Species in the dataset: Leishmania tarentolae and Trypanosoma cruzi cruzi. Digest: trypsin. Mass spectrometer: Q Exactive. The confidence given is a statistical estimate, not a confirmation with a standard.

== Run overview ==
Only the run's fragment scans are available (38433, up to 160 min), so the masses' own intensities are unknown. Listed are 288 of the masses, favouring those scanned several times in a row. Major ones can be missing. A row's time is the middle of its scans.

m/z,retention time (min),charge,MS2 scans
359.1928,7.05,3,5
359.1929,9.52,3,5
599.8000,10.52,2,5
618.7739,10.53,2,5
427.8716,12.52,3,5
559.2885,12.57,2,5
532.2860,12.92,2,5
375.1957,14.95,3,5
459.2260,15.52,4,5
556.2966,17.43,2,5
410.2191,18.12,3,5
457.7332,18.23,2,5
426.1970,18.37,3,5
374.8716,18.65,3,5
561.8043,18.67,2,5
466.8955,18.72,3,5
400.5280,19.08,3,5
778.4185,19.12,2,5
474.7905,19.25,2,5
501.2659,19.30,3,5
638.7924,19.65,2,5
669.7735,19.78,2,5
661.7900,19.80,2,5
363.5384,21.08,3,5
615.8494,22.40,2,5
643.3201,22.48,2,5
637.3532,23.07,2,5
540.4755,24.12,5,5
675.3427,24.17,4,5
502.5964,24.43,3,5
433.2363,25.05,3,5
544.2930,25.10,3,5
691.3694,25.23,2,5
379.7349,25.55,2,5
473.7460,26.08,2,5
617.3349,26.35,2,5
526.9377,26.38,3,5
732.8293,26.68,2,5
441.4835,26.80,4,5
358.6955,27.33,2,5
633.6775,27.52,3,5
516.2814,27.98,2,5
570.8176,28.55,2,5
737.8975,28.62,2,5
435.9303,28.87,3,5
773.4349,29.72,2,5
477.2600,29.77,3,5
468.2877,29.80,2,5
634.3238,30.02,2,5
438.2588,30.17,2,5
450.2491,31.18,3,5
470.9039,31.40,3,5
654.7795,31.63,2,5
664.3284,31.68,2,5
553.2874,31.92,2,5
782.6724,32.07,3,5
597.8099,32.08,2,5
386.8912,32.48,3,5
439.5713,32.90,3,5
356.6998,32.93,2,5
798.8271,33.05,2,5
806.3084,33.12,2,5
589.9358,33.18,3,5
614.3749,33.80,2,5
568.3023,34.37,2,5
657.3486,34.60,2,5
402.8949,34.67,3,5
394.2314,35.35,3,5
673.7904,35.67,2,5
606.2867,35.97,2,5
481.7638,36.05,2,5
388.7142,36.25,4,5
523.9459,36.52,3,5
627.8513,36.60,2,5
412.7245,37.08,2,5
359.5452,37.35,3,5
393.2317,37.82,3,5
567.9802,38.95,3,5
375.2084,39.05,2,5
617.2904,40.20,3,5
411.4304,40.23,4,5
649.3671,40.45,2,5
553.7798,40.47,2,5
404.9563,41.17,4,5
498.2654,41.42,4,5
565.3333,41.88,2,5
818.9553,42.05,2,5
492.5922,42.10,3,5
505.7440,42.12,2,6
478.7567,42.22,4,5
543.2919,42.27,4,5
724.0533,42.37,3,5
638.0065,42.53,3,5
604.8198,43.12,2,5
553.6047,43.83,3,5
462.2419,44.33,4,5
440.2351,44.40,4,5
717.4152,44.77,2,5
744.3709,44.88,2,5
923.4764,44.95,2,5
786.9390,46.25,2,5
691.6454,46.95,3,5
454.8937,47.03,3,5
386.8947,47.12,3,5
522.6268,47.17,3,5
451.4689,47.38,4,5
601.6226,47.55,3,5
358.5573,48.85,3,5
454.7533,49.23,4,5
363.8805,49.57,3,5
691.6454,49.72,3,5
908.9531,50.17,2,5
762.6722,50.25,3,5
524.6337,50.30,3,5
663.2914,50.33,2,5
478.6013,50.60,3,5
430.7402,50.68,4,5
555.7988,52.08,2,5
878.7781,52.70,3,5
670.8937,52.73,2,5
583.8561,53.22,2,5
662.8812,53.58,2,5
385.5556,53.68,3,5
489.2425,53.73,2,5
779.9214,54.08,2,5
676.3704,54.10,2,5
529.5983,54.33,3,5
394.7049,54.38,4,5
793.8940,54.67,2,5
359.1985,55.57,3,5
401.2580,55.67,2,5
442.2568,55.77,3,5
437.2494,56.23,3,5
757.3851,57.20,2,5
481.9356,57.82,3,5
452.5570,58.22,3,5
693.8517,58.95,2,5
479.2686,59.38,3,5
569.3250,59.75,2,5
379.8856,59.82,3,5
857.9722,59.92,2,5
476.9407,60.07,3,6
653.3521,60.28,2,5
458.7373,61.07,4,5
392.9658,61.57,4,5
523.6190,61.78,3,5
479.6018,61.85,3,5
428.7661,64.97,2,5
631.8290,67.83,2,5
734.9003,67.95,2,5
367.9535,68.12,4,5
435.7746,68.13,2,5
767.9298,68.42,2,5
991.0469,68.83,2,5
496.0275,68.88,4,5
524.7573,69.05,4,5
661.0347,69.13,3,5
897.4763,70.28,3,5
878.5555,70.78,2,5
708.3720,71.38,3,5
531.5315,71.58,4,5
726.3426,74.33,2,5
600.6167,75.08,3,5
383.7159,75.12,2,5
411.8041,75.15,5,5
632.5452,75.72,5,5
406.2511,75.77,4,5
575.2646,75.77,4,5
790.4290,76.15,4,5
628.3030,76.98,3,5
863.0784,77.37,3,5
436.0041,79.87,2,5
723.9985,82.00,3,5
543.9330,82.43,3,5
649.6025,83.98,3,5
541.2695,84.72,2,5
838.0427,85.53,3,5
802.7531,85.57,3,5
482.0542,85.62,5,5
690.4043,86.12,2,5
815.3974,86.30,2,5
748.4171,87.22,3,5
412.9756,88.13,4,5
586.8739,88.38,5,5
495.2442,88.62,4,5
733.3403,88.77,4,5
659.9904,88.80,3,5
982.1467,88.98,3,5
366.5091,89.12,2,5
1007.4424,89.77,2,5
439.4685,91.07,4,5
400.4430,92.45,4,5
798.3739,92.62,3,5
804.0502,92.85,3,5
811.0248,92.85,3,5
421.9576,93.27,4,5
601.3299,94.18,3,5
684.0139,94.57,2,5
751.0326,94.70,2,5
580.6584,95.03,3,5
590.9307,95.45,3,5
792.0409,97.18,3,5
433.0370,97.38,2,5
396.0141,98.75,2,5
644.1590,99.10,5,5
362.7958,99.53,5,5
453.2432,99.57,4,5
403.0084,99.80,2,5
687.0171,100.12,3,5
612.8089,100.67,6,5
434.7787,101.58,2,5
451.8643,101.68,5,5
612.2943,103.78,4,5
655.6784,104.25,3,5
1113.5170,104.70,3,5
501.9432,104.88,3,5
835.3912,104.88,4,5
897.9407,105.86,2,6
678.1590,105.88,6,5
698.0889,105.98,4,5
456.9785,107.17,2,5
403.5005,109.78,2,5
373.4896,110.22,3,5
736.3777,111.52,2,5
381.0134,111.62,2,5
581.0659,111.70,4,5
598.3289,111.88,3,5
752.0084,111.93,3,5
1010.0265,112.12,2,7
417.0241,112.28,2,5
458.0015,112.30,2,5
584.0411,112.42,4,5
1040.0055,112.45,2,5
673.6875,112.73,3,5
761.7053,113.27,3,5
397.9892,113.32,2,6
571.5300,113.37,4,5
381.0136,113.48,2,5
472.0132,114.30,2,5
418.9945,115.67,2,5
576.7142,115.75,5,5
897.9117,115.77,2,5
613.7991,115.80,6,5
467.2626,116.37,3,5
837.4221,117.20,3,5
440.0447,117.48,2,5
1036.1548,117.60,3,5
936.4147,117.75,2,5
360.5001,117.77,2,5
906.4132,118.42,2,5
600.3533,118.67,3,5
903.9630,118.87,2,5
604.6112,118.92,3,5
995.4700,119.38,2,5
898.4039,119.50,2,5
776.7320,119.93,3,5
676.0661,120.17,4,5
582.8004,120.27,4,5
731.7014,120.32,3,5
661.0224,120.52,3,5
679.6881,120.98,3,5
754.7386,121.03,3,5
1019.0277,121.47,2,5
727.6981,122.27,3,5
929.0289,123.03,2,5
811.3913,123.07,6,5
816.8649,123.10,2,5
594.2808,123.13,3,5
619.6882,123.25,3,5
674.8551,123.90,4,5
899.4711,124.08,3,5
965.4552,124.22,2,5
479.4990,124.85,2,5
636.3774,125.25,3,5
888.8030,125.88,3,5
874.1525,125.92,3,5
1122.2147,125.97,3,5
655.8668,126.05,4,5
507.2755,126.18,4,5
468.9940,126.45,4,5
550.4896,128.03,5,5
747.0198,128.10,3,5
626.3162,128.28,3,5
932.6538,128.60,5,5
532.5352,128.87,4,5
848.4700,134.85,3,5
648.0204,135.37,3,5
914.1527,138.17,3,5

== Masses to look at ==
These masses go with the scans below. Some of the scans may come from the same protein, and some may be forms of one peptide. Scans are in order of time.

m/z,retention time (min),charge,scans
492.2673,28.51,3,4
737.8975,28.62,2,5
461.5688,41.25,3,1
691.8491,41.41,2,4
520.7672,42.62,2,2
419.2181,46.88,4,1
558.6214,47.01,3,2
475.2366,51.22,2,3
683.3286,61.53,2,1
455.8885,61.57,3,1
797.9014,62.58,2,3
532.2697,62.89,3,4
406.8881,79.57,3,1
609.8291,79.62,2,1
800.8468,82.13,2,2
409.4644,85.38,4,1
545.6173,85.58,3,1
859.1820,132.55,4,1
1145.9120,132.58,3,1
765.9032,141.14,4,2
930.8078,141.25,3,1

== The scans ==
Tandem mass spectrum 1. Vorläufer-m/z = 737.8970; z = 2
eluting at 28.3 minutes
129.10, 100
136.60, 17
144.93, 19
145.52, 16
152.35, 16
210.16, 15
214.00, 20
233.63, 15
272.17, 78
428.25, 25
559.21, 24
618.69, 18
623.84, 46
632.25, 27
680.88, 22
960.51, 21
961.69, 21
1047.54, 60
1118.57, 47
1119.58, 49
Peptide candidates:
1. DLKASTQTTKEPR - highly likely
Annotated peaks: 272.17 y2, 960.51 y8, 1047.54 y9, 1118.57 y10, 623.84 y11^2+, 428.25 b4, 1119.58 y10 M+1

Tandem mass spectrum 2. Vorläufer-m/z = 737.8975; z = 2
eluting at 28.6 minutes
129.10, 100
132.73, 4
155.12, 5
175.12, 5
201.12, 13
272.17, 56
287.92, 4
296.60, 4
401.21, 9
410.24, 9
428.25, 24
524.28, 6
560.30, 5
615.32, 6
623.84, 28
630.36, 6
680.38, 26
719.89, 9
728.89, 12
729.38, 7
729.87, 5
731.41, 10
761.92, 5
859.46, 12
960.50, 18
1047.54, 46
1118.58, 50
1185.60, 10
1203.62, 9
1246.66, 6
The same precursor as scan 1 and at about the same time. Shared peaks include scan 1's b4, y2, y8, y9, y10 and y11^2+.
Peptide candidates:
1. DLKASTQTTKEPR - almost certain
Annotated peaks: 175.12 y1, 272.17 y2, 401.21 y3, 630.36 y5, 731.41 y6, 859.46 y7, 960.50 y8, 1047.54 y9, 524.28 y9^2+, 1118.58 y10, 1246.66 y11, 623.84 y11^2+, 680.38 y12^2+, 428.25 b4, 1203.62 b11, 615.32 y11-NH3^2+, 410.24 b4-H2O, 1185.60 b11-H2O, 201.12 a2, 728.89 prec-H2O^2+, 729.38 prec-NH3^2+

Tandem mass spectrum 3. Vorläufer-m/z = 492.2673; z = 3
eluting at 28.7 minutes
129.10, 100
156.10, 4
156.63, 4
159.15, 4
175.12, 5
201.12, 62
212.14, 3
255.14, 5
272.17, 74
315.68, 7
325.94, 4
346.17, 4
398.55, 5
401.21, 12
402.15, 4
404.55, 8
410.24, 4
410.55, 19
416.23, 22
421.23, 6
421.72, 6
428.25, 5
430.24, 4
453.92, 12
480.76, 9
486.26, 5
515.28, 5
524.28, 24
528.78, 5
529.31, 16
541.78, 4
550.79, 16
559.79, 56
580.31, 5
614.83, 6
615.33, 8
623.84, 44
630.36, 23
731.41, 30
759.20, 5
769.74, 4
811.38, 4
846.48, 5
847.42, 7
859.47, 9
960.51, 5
The same neutral mass as scan 2, in a different charge state and at about the same time. The peaks in common include that scan's y2, y3, y5, y6, y7, y8, y9^2+ and y11^2+.
Peptide candidates:
1. DLKASTQTTKEPR - almost certain
Annotated peaks: 175.12 y1, 272.17 y2, 401.21 y3, 529.31 y4, 630.36 y5, 315.68 y5^2+, 731.41 y6, 859.47 y7, 430.24 y7^2+, 960.51 y8, 480.76 y8^2+, 524.28 y9^2+, 559.79 y10^2+, 623.84 y11^2+, 416.23 y11^3+, 453.92 y12^3+, 428.25 b4, 515.28 b5, 255.14 y2-NH3, 421.23 y7-H2O^2+, 421.72 y7-NH3^2+, 550.79 y10-H2O^2+, 614.83 y11-H2O^2+, 615.33 y11-NH3^2+, 410.24 b4-H2O, 528.78 b10-H2O^2+, 201.12 a2, 486.26 prec-H2O^3+

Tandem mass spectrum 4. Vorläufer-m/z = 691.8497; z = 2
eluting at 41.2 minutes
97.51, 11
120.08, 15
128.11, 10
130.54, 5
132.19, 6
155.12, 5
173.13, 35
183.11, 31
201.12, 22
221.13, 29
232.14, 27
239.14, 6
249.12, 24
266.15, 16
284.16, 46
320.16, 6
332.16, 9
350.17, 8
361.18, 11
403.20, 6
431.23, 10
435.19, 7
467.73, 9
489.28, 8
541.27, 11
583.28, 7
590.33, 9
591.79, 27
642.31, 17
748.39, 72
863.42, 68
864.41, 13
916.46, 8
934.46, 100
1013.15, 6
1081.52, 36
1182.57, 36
Peptide candidates:
1. VTTFADGTTKEGR - almost certain
Annotated peaks: 232.14 y2, 361.18 y3, 489.28 y4, 590.33 y5, 748.39 y7, 863.42 y8, 934.46 y9, 467.73 y9^2+, 1081.52 y10, 541.27 y10^2+, 1182.57 y11, 591.79 y11^2+, 642.31 y12^2+, 201.12 b2, 183.11 b2-H2O, 284.16 b3-H2O, 431.23 b4-H2O, 173.13 a2, 221.13 int(TF-CO), 249.12 int(TF), 320.16 int(TFA), 332.16 int(TTF-H2O), 350.17 int(TTF), 435.19 int(TFAD), 120.08 Imm-F

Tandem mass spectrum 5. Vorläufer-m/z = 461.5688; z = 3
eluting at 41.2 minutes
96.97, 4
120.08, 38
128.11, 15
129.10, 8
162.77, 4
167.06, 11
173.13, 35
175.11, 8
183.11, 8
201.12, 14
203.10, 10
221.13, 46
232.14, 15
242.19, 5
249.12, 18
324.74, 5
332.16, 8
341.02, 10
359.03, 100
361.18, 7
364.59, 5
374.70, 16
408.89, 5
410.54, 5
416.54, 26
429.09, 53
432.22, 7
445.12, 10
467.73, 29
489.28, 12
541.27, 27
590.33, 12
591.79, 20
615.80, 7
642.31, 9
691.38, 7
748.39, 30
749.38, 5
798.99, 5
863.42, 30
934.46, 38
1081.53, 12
Same neutral mass as scan 4, at another charge and at about the same time. Shared peaks include scan 4's y7, y8, y9, y9^2+, y10, y10^2+, y11^2+ and y12^2+.
Peptide candidates:
1. VTTFADGTTKEGR - almost certain
Annotated peaks: 232.14 y2, 361.18 y3, 489.28 y4, 590.33 y5, 691.38 y6, 748.39 y7, 374.70 y7^2+, 863.42 y8, 432.22 y8^2+, 934.46 y9, 467.73 y9^2+, 1081.53 y10, 541.27 y10^2+, 591.79 y11^2+, 642.31 y12^2+, 201.12 b2, 183.11 b2-H2O, 173.13 a2, 175.11 int(TT-CO), 203.10 int(TT), 221.13 int(TF-CO), 249.12 int(TF), 120.08 Imm-F

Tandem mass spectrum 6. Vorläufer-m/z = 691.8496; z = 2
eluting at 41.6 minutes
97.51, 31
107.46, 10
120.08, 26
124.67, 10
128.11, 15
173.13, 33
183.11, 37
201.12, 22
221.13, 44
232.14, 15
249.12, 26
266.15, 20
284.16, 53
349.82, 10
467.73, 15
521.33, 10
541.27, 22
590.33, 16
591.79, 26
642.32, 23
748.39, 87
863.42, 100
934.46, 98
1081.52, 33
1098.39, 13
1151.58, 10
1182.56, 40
The same neutral mass as scan 5, at another charge and at about the same time. The peaks in common include that scan's y7, y8, y9, y9^2+, y10, y10^2+, y11^2+ and y12^2+.
Peptide candidates:
1. VTTFADGTTKEGR - almost certain
Annotated peaks: 232.14 y2, 590.33 y5, 748.39 y7, 863.42 y8, 934.46 y9, 467.73 y9^2+, 1081.52 y10, 541.27 y10^2+, 1182.56 y11, 591.79 y11^2+, 642.32 y12^2+, 201.12 b2, 183.11 b2-H2O, 284.16 b3-H2O, 173.13 a2, 221.13 int(TF-CO), 249.12 int(TF), 120.08 Imm-F

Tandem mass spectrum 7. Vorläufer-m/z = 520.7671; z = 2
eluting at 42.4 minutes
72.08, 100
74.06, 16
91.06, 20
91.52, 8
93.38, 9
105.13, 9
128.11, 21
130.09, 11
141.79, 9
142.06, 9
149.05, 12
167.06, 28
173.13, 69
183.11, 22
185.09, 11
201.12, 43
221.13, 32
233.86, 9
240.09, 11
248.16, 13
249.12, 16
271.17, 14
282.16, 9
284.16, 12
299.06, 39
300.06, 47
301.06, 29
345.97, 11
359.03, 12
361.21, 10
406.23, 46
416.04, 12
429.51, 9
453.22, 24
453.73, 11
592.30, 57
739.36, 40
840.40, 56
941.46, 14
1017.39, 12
Relative to scan 5, this peptide measures about 342.16 Da lighter. The peaks in common include scan 5's b2. Moved by the same mass: scan 5's y5 to 248.16 (y2 here), y7 to 406.23 (y4 here), y9 to 592.30 (y6 here), y10 to 739.36 (y7 here).
Peptide candidates:
1. VTTFADGTTK - almost certain
Annotated peaks: 248.16 y2, 406.23 y4, 592.30 y6, 739.36 y7, 840.40 y8, 941.46 y9, 201.12 b2, 130.09 y1-NH3, 183.11 b2-H2O, 284.16 b3-H2O, 173.13 a2, 221.13 int(TF-CO), 249.12 int(TF), 72.08 Imm-V, 74.06 Imm-T

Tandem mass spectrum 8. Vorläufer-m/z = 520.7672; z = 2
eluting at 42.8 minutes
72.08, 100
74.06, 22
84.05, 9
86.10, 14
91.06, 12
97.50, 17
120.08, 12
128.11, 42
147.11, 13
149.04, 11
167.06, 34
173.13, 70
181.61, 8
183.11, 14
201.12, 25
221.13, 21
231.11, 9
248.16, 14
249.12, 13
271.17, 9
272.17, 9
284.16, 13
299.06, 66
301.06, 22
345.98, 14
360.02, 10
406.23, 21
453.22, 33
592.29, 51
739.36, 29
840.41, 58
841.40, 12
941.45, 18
The same precursor as scan 7 and at about the same time. Shared peaks include scan 7's b2, y2, y4, y6, y7, y8 and y9.
Peptide candidates:
1. VTTFADGTTK - almost certain
Annotated peaks: 147.11 y1, 248.16 y2, 406.23 y4, 592.29 y6, 739.36 y7, 840.41 y8, 941.45 y9, 201.12 b2, 183.11 b2-H2O, 284.16 b3-H2O, 173.13 a2, 221.13 int(TF-CO), 231.11 int(TF-H2O), 249.12 int(TF), 72.08 Imm-V, 74.06 Imm-T, 120.08 Imm-F

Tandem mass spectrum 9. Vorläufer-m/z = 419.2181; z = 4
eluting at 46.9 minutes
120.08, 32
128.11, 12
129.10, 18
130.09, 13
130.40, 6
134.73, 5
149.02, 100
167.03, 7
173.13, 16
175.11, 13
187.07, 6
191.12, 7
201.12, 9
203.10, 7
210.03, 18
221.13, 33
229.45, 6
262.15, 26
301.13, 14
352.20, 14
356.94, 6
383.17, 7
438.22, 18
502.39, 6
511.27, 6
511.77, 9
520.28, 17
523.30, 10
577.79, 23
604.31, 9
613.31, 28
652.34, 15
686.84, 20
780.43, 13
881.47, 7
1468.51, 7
Against scan 4, this peptide measures about 291.16 Da heavier. Shared peaks include that scan's b2. Shifted by that mass, divided by the ion's charge: scan 4's y2 to 523.30 (y4 here), y3 to 652.34 (y5 here), y4 to 780.43 (y6 here), y5 to 881.47 (y7 here), y9^2+ to 613.31 (y11^2+ here).
Peptide candidates:
1. VTTFADGTTKEGRYK - almost certain
Annotated peaks: 523.30 y4, 262.15 y4^2+, 175.11 y4^3+, 652.34 y5, 780.43 y6, 881.47 y7, 577.79 y10^2+, 613.31 y11^2+, 686.84 y12^2+, 201.12 b2, 520.28 b5, 511.77 b10^2+, 129.10 y1-H2O, 130.09 y1-NH3, 511.27 y9-H2O^2+, 604.31 y11-H2O^2+, 173.13 a2, 187.07 int(AD), 203.10 int(TT), 120.08 Imm-F

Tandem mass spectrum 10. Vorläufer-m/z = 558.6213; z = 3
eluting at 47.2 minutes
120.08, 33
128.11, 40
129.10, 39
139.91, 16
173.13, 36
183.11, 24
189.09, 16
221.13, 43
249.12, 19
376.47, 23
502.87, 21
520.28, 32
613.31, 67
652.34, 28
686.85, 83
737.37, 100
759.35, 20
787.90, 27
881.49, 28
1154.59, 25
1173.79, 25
Same neutral mass as scan 9, at another charge and at about the same time. The peaks in common include that scan's b5, y5, y7, y11^2+ and y12^2+.
Peptide candidates:
1. VTTFADGTTKEGRYK - almost certain
Annotated peaks: 652.34 y5, 881.49 y7, 1154.59 y10, 613.31 y11^2+, 686.85 y12^2+, 737.37 y13^2+, 787.90 y14^2+, 520.28 b5, 129.10 y1-H2O, 183.11 b2-H2O, 173.13 a2, 221.13 int(TF-CO), 249.12 int(TF), 120.08 Imm-F

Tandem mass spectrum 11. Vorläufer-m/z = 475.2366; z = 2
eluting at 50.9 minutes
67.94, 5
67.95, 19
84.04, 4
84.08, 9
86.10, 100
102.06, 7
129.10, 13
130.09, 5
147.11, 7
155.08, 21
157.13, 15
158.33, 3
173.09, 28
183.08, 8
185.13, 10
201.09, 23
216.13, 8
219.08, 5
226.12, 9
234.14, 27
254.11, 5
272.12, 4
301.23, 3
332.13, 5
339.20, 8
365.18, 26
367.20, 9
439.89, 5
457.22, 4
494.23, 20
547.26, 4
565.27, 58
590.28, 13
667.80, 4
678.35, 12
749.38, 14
Peptide candidates:
1. EAALAEMSK - almost certain
Annotated peaks: 147.11 y1, 234.14 y2, 365.18 y3, 494.23 y4, 565.27 y5, 678.35 y6, 749.38 y7, 201.09 b2, 272.12 b3, 129.10 y1-H2O, 130.09 y1-NH3, 216.13 y2-H2O, 547.26 y5-H2O, 183.08 b2-H2O, 254.11 b3-H2O, 367.20 b4-H2O, 102.06 a1, 173.09 a2, 157.13 int(AL-CO), 185.13 int(AL), 219.08 int(MS), 332.13 int(AEM), 84.04 Imm-E-H2O, 84.08 Imm-K-NH3, 86.10 Imm-L/I

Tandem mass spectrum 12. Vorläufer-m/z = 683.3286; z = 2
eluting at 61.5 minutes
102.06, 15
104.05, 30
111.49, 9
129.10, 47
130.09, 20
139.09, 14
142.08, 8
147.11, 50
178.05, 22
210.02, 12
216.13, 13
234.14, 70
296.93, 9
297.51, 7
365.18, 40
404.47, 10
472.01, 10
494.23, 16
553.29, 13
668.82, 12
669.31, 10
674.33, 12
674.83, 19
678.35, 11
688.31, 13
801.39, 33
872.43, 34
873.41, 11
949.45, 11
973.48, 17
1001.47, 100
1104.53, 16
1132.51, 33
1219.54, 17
Compared with scan 11, the neutral mass is about 416.18 Da heavier. Shared peaks include that scan's y1, y2, y3, y4 and y6. Shifted by that mass: scan 11's b3 to 688.31 (b6 here).
Peptide candidates:
1. MEREAALAEMSK - almost certain
Annotated peaks: 147.11 y1, 234.14 y2, 365.18 y3, 494.23 y4, 678.35 y6, 949.45 y9, 553.29 y10^2+, 688.31 b6, 801.39 b7, 872.43 b8, 1001.47 b9, 1132.51 b10, 1219.54 b11, 129.10 y1-H2O, 130.09 y1-NH3, 216.13 y2-H2O, 973.48 a9, 674.33 prec-H2O^2+, 102.06 Imm-E, 104.05 Imm-M, 674.83 prec-H2O^2+ M+1

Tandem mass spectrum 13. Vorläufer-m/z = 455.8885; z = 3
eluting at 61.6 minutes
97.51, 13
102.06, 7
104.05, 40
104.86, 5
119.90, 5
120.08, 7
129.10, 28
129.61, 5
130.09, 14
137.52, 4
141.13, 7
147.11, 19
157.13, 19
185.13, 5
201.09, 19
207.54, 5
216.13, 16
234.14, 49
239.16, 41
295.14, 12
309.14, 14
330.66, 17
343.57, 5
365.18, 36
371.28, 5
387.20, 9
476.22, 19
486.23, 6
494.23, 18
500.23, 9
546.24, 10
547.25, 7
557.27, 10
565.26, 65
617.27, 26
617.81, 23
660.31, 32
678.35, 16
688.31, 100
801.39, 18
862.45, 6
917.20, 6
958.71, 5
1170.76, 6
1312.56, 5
The same neutral mass as scan 12, in a different charge state and at about the same time. The peaks in common include that scan's b6, b7, y1, y2, y3, y4 and y6.
Peptide candidates:
1. MEREAALAEMSK - almost certain
Annotated peaks: 147.11 y1, 234.14 y2, 365.18 y3, 494.23 y4, 565.26 y5, 678.35 y6, 617.81 y11^2+, 546.24 b4, 617.27 b5, 309.14 b5^2+, 688.31 b6, 801.39 b7, 129.10 y1-H2O, 130.09 y1-NH3, 216.13 y2-H2O, 476.22 y4-H2O, 547.25 y5-H2O, 660.31 a6, 157.13 int(AL-CO), 185.13 int(AL), 201.09 int(EA), 486.23 int(EREA), 102.06 Imm-E, 104.05 Imm-M

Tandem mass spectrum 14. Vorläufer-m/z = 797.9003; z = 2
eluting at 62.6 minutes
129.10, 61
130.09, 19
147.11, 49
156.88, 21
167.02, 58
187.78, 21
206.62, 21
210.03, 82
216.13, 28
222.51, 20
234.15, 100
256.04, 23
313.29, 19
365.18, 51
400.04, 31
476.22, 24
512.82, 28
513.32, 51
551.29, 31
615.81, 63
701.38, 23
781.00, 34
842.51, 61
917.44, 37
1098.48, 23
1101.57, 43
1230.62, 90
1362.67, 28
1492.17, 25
Compared with scan 13, this peptide measures about 229.14 Da heavier. Shared peaks include that scan's y1, y2 and y3. Moved by the same mass: that scan's b6 to 917.44 (b8 here).
Peptide candidates:
1. TKMEREAALAEMSK - highly likely
Annotated peaks: 147.11 y1, 234.15 y2, 365.18 y3, 917.44 b8, 1101.57 b10, 551.29 b10^2+, 1230.62 b11, 615.81 b11^2+, 129.10 y1-H2O, 130.09 y1-NH3, 216.13 y2-H2O, 476.22 y4-H2O

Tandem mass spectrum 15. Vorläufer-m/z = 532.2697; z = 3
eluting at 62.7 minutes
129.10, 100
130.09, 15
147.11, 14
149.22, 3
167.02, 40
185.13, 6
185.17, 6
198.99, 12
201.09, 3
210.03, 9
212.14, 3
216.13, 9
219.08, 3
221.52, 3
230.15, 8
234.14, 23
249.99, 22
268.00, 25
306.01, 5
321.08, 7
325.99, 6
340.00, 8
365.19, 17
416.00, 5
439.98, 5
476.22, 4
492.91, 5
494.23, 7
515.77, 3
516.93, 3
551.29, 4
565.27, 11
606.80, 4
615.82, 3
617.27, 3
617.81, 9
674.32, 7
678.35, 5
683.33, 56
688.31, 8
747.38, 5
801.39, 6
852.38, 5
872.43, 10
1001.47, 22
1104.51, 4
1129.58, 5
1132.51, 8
The same neutral mass as scan 14, in a different charge state and at about the same time. Recurring here: scan 14's b10^2+, y1, y2 and y3.
Peptide candidates:
1. TKMEREAALAEMSK - almost certain
Annotated peaks: 147.11 y1, 234.14 y2, 365.19 y3, 494.23 y4, 678.35 y6, 617.81 y11^2+, 683.33 y12^2+, 747.38 y13^2+, 230.15 b2, 515.77 b9^2+, 551.29 b10^2+, 129.10 y1-H2O, 130.09 y1-NH3, 216.13 y2-H2O, 476.22 y4-H2O, 674.32 y12-H2O^2+, 212.14 b2-H2O, 606.80 b11-H2O^2+

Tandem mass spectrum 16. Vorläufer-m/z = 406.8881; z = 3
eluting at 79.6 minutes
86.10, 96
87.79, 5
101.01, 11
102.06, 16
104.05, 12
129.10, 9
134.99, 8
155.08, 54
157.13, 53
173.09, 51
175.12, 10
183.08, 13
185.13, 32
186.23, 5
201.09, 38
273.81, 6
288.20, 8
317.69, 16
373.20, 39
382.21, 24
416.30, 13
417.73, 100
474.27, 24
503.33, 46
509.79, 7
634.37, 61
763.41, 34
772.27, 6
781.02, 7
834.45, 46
Compared with scan 11, the neutral mass is about 269.18 Da heavier. Shared peaks include scan 11's b2. Moved by the same mass: that scan's y1 to 416.30 (y3 here), y2 to 503.33 (y4 here), y3 to 634.37 (y5 here), y4 to 763.41 (y6 here), y5 to 834.45 (y7 here).
Peptide candidates:
1. EAALAEMSKLR - almost certain
Annotated peaks: 175.12 y1, 288.20 y2, 416.30 y3, 503.33 y4, 634.37 y5, 317.69 y5^2+, 763.41 y6, 382.21 y6^2+, 834.45 y7, 417.73 y7^2+, 474.27 y8^2+, 509.79 y9^2+, 201.09 b2, 373.20 y6-H2O^2+, 183.08 b2-H2O, 102.06 a1, 173.09 a2, 157.13 int(AL-CO), 185.13 int(AL), 86.10 Imm-L/I, 104.05 Imm-M

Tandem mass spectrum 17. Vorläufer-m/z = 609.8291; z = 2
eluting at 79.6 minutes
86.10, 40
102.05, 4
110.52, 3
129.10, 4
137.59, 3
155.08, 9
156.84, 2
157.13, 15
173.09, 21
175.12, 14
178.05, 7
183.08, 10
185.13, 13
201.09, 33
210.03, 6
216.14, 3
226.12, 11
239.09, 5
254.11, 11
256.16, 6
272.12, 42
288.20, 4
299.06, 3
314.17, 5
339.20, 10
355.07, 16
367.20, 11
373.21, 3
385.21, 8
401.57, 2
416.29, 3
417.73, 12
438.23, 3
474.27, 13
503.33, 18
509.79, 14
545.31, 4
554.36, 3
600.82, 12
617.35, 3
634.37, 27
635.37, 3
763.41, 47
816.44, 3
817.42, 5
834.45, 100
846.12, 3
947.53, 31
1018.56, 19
Same neutral mass as scan 16, at another charge and at about the same time. Shared peaks include that scan's y3, y4, y5, y6, y7, y7^2+, y8^2+ and y9^2+.
Peptide candidates:
1. EAALAEMSKLR - almost certain
Annotated peaks: 175.12 y1, 288.20 y2, 416.29 y3, 503.33 y4, 634.37 y5, 763.41 y6, 834.45 y7, 417.73 y7^2+, 947.53 y8, 474.27 y8^2+, 1018.56 y9, 509.79 y9^2+, 545.31 y10^2+, 201.09 b2, 272.12 b3, 385.21 b4, 617.35 y5-NH3, 373.21 y6-H2O^2+, 816.44 y7-H2O, 817.42 y7-NH3, 183.08 b2-H2O, 254.11 b3-H2O, 367.20 b4-H2O, 438.23 b5-H2O, 102.05 a1, 173.09 a2, 600.82 prec-H2O^2+, 157.13 int(AL-CO), 185.13 int(AL), 216.14 int(SK), 256.16 int(AAL), 314.17 int(LAE), 86.10 Imm-L/I

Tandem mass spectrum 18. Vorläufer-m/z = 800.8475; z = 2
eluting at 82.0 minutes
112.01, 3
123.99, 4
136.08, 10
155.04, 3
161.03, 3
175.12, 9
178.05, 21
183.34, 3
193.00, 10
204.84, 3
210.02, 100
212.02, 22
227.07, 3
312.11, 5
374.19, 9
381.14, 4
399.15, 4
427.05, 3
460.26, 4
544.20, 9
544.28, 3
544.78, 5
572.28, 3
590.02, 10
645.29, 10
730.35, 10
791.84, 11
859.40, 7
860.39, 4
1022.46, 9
Peptide candidates:
1. [-17.0265]-QAESYYESAERER - highly likely
Annotated peaks: 175.12 y1, 460.26 y3, 374.19 y6^2+, 645.29 y10^2+, 312.11 b3, 399.15 b4, 572.28 y4-NH3, 730.35 y6-NH3, 1022.46 y8-NH3, 381.14 b4-H2O, 544.20 b5-H2O, 791.84 prec-H2O^2+, 136.08 Imm-Y

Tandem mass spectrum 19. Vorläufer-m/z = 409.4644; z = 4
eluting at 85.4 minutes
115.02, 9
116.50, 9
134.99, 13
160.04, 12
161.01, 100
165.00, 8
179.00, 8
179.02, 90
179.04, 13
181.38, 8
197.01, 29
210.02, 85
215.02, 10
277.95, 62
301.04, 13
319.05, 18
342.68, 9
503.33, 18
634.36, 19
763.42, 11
Relative to scan 13, this peptide measures about 269.18 Da heavier. Moved by the same mass: scan 13's y2 to 503.33 (y4 here), y3 to 634.36 (y5 here), y4 to 763.42 (y6 here).
Peptide candidates:
1. MEREAALAEMSKLR - about even
Annotated peaks: 503.33 y4, 634.36 y5, 763.42 y6

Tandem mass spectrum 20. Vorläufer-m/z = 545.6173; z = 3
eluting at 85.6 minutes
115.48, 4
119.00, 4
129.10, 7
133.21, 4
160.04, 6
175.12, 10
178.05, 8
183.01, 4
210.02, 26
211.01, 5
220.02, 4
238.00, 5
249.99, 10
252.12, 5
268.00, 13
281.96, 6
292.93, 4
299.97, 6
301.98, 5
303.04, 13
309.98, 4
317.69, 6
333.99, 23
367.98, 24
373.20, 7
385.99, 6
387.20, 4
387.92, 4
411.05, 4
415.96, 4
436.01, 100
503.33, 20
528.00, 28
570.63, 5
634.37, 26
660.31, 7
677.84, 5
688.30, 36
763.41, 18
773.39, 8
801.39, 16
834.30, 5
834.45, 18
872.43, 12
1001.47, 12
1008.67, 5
Against scan 13, the neutral mass is about 269.19 Da heavier. Shared peaks include that scan's b6 and b7. Shifted by that mass: scan 13's y2 to 503.33 (y4 here), y3 to 634.37 (y5 here), y4 to 763.41 (y6 here), y5 to 834.45 (y7 here).
Peptide candidates:
1. MEREAALAEMSKLR - highly likely
Annotated peaks: 175.12 y1, 503.33 y4, 634.37 y5, 317.69 y5^2+, 763.41 y6, 834.45 y7, 688.30 b6, 801.39 b7, 872.43 b8, 1001.47 b9, 373.20 y6-H2O^2+, 660.31 a6, 773.39 a7

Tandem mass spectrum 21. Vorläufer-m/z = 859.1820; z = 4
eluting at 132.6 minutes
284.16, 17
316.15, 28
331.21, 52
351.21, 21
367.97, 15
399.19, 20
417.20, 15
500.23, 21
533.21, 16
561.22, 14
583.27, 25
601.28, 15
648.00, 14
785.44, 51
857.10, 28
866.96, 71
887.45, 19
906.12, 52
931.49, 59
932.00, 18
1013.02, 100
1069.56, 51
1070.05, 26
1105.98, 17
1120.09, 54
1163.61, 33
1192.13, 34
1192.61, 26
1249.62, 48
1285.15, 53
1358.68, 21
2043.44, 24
Peptide candidates:
1. SDLTTTVFADGSTLYEYPNKTSILDRVDGVR - almost certain
Annotated peaks: 331.21 y3, 351.21 y6^2+, 785.44 y14^2+, 866.96 y15^2+, 931.49 y16^2+, 1013.02 y17^2+, 1069.56 y18^2+, 1120.09 y19^2+, 1163.61 y20^2+, 1249.62 y22^2+, 1285.15 y23^2+, 857.10 y23^3+, 1358.68 y24^2+, 906.12 y24^3+, 316.15 b3, 417.20 b4, 399.19 b4-H2O, 500.23 b5-H2O, 601.28 b6-H2O

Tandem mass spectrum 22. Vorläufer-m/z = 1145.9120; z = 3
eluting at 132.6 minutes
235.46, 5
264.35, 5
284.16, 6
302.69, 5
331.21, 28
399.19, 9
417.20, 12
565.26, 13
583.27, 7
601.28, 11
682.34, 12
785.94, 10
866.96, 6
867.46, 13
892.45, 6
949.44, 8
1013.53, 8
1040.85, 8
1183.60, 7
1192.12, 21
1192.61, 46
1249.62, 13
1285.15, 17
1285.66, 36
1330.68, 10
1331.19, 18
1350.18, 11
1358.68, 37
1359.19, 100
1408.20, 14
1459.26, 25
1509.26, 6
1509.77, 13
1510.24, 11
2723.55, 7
Peptide candidates:
1. SDLTTTVFADGSTLYEYPNKTSILDRVDGVR isolated at M+2 - highly likely
Annotated peaks: 331.21 y3, 866.96 y15^2+, 1192.12 y21^2+, 1249.62 y22^2+, 1285.15 y23^2+, 1358.68 y24^2+, 1408.20 y25^2+, 1509.26 y27^2+, 417.20 b4, 1183.60 y21-NH3^2+, 1350.18 y24-NH3^2+, 399.19 b4-H2O, 601.28 b6-H2O, 867.46 y15^2+ M+1, 1192.61 y21^2+ M+1, 1285.66 y23^2+ M+1, 1359.19 y24^2+ M+1, 1509.77 y27^2+ M+1

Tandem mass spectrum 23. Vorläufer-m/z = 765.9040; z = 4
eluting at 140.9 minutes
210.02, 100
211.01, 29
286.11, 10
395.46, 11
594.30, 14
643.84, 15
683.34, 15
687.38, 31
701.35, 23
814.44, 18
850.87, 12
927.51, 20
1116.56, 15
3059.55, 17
Peptide candidates:
1. LRDSGATILTSDTVEITVAGSDAVPEKASR isolated at M+1 - about even
Annotated peaks: 687.38 y6, 1116.56 y11, 594.30 y12^2+, 643.84 y13^2+, 701.35 b7, 814.44 b8, 927.51 b9, 683.34 b7-H2O

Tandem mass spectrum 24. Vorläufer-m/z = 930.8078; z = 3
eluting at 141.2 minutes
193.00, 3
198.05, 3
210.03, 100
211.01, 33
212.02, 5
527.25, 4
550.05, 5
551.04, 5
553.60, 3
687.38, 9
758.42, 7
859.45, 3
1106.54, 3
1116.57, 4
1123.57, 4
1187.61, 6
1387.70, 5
Peptide candidates:
1. DSGATILTSDTVEITVAGSDAVPEKASR - about even
Annotated peaks: 687.38 y6, 1116.57 y11, 1187.61 y12, 1387.70 y14, 1123.57 y22^2+, 527.25 b6-H2O

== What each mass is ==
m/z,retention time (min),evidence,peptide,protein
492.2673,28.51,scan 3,DLKASTQTTKEPR,Manganese/iron superoxide dismutase C-terminal domain-containing protein (A0A2V2V2M4)
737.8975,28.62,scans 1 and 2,DLKASTQTTKEPR,Manganese/iron superoxide dismutase C-terminal domain-containing protein (A0A2V2V2M4)
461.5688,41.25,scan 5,VTTFADGTTKEGR,Manganese/iron superoxide dismutase C-terminal domain-containing protein (A0A2V2V2M4)
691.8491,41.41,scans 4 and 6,VTTFADGTTKEGR,Manganese/iron superoxide dismutase C-terminal domain-containing protein (A0A2V2V2M4)
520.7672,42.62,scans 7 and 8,VTTFADGTTK,Manganese/iron superoxide dismutase C-terminal domain-containing protein (A0A2V2V2M4)
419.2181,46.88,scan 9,VTTFADGTTKEGRYK,Manganese/iron superoxide dismutase C-terminal domain-containing protein (A0A2V2V2M4)
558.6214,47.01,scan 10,VTTFADGTTKEGRYK,Manganese/iron superoxide dismutase C-terminal domain-containing protein (A0A2V2V2M4)
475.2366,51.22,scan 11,EAALAEMSK,Manganese/iron superoxide dismutase C-terminal domain-containing protein (A0A2V2V2M4)
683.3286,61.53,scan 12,MEREAALAEMSK,Manganese/iron superoxide dismutase C-terminal domain-containing protein (A0A2V2V2M4)
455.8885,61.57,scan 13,MEREAALAEMSK,Manganese/iron superoxide dismutase C-terminal domain-containing protein (A0A2V2V2M4)
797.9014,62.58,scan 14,TKMEREAALAEMSK,Manganese/iron superoxide dismutase C-terminal domain-containing protein (A0A2V2V2M4)
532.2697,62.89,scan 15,TKMEREAALAEMSK,Manganese/iron superoxide dismutase C-terminal domain-containing protein (A0A2V2V2M4)
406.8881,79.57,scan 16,EAALAEMSKLR,Manganese/iron superoxide dismutase C-terminal domain-containing protein (A0A2V2V2M4)
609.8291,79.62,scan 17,EAALAEMSKLR,Manganese/iron superoxide dismutase C-terminal domain-containing protein (A0A2V2V2M4)
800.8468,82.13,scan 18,[-17.0265]-QAESYYESAERER,Manganese/iron superoxide dismutase C-terminal domain-containing protein (A0A2V2V2M4)
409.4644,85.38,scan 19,MEREAALAEMSKLR (uncertain),"Manganese/iron superoxide dismutase C-terminal domain-containing protein (A0A2V2V2M4), if the peptide is right"
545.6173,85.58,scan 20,MEREAALAEMSKLR,Manganese/iron superoxide dismutase C-terminal domain-containing protein (A0A2V2V2M4)
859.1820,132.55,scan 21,SDLTTTVFADGSTLYEYPNKTSILDRVDGVR,Manganese/iron superoxide dismutase C-terminal domain-containing protein (A0A2V2V2M4)
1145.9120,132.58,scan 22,SDLTTTVFADGSTLYEYPNKTSILDRVDGVR isolated at M+2,Manganese/iron superoxide dismutase C-terminal domain-containing protein (A0A2V2V2M4)
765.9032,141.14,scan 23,LRDSGATILTSDTVEITVAGSDAVPEKASR isolated at M+1 (uncertain),"Manganese/iron superoxide dismutase C-terminal domain-containing protein (A0A2V2V2M4), if the peptide is right"
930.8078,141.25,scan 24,DSGATILTSDTVEITVAGSDAVPEKASR (uncertain),"Manganese/iron superoxide dismutase C-terminal domain-containing protein (A0A2V2V2M4), if the peptide is right"

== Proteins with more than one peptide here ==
- Scans 1, 2, 3, 4, 5, 6, 7, 8, 9, 10, 11, 12, 13, 14, 15, 16, 17, 18, 20, 21 and 22: 11 peptides of Manganese/iron superoxide dismutase C-terminal domain-containing protein (C3747_356g14, A0A2V2V2M4, Trypanosoma cruzi). These scans cover residues 280-292, 299-314, 343-355 and 404-449 of its 449 residues. Scans 19, 23 and 24 may belong here too.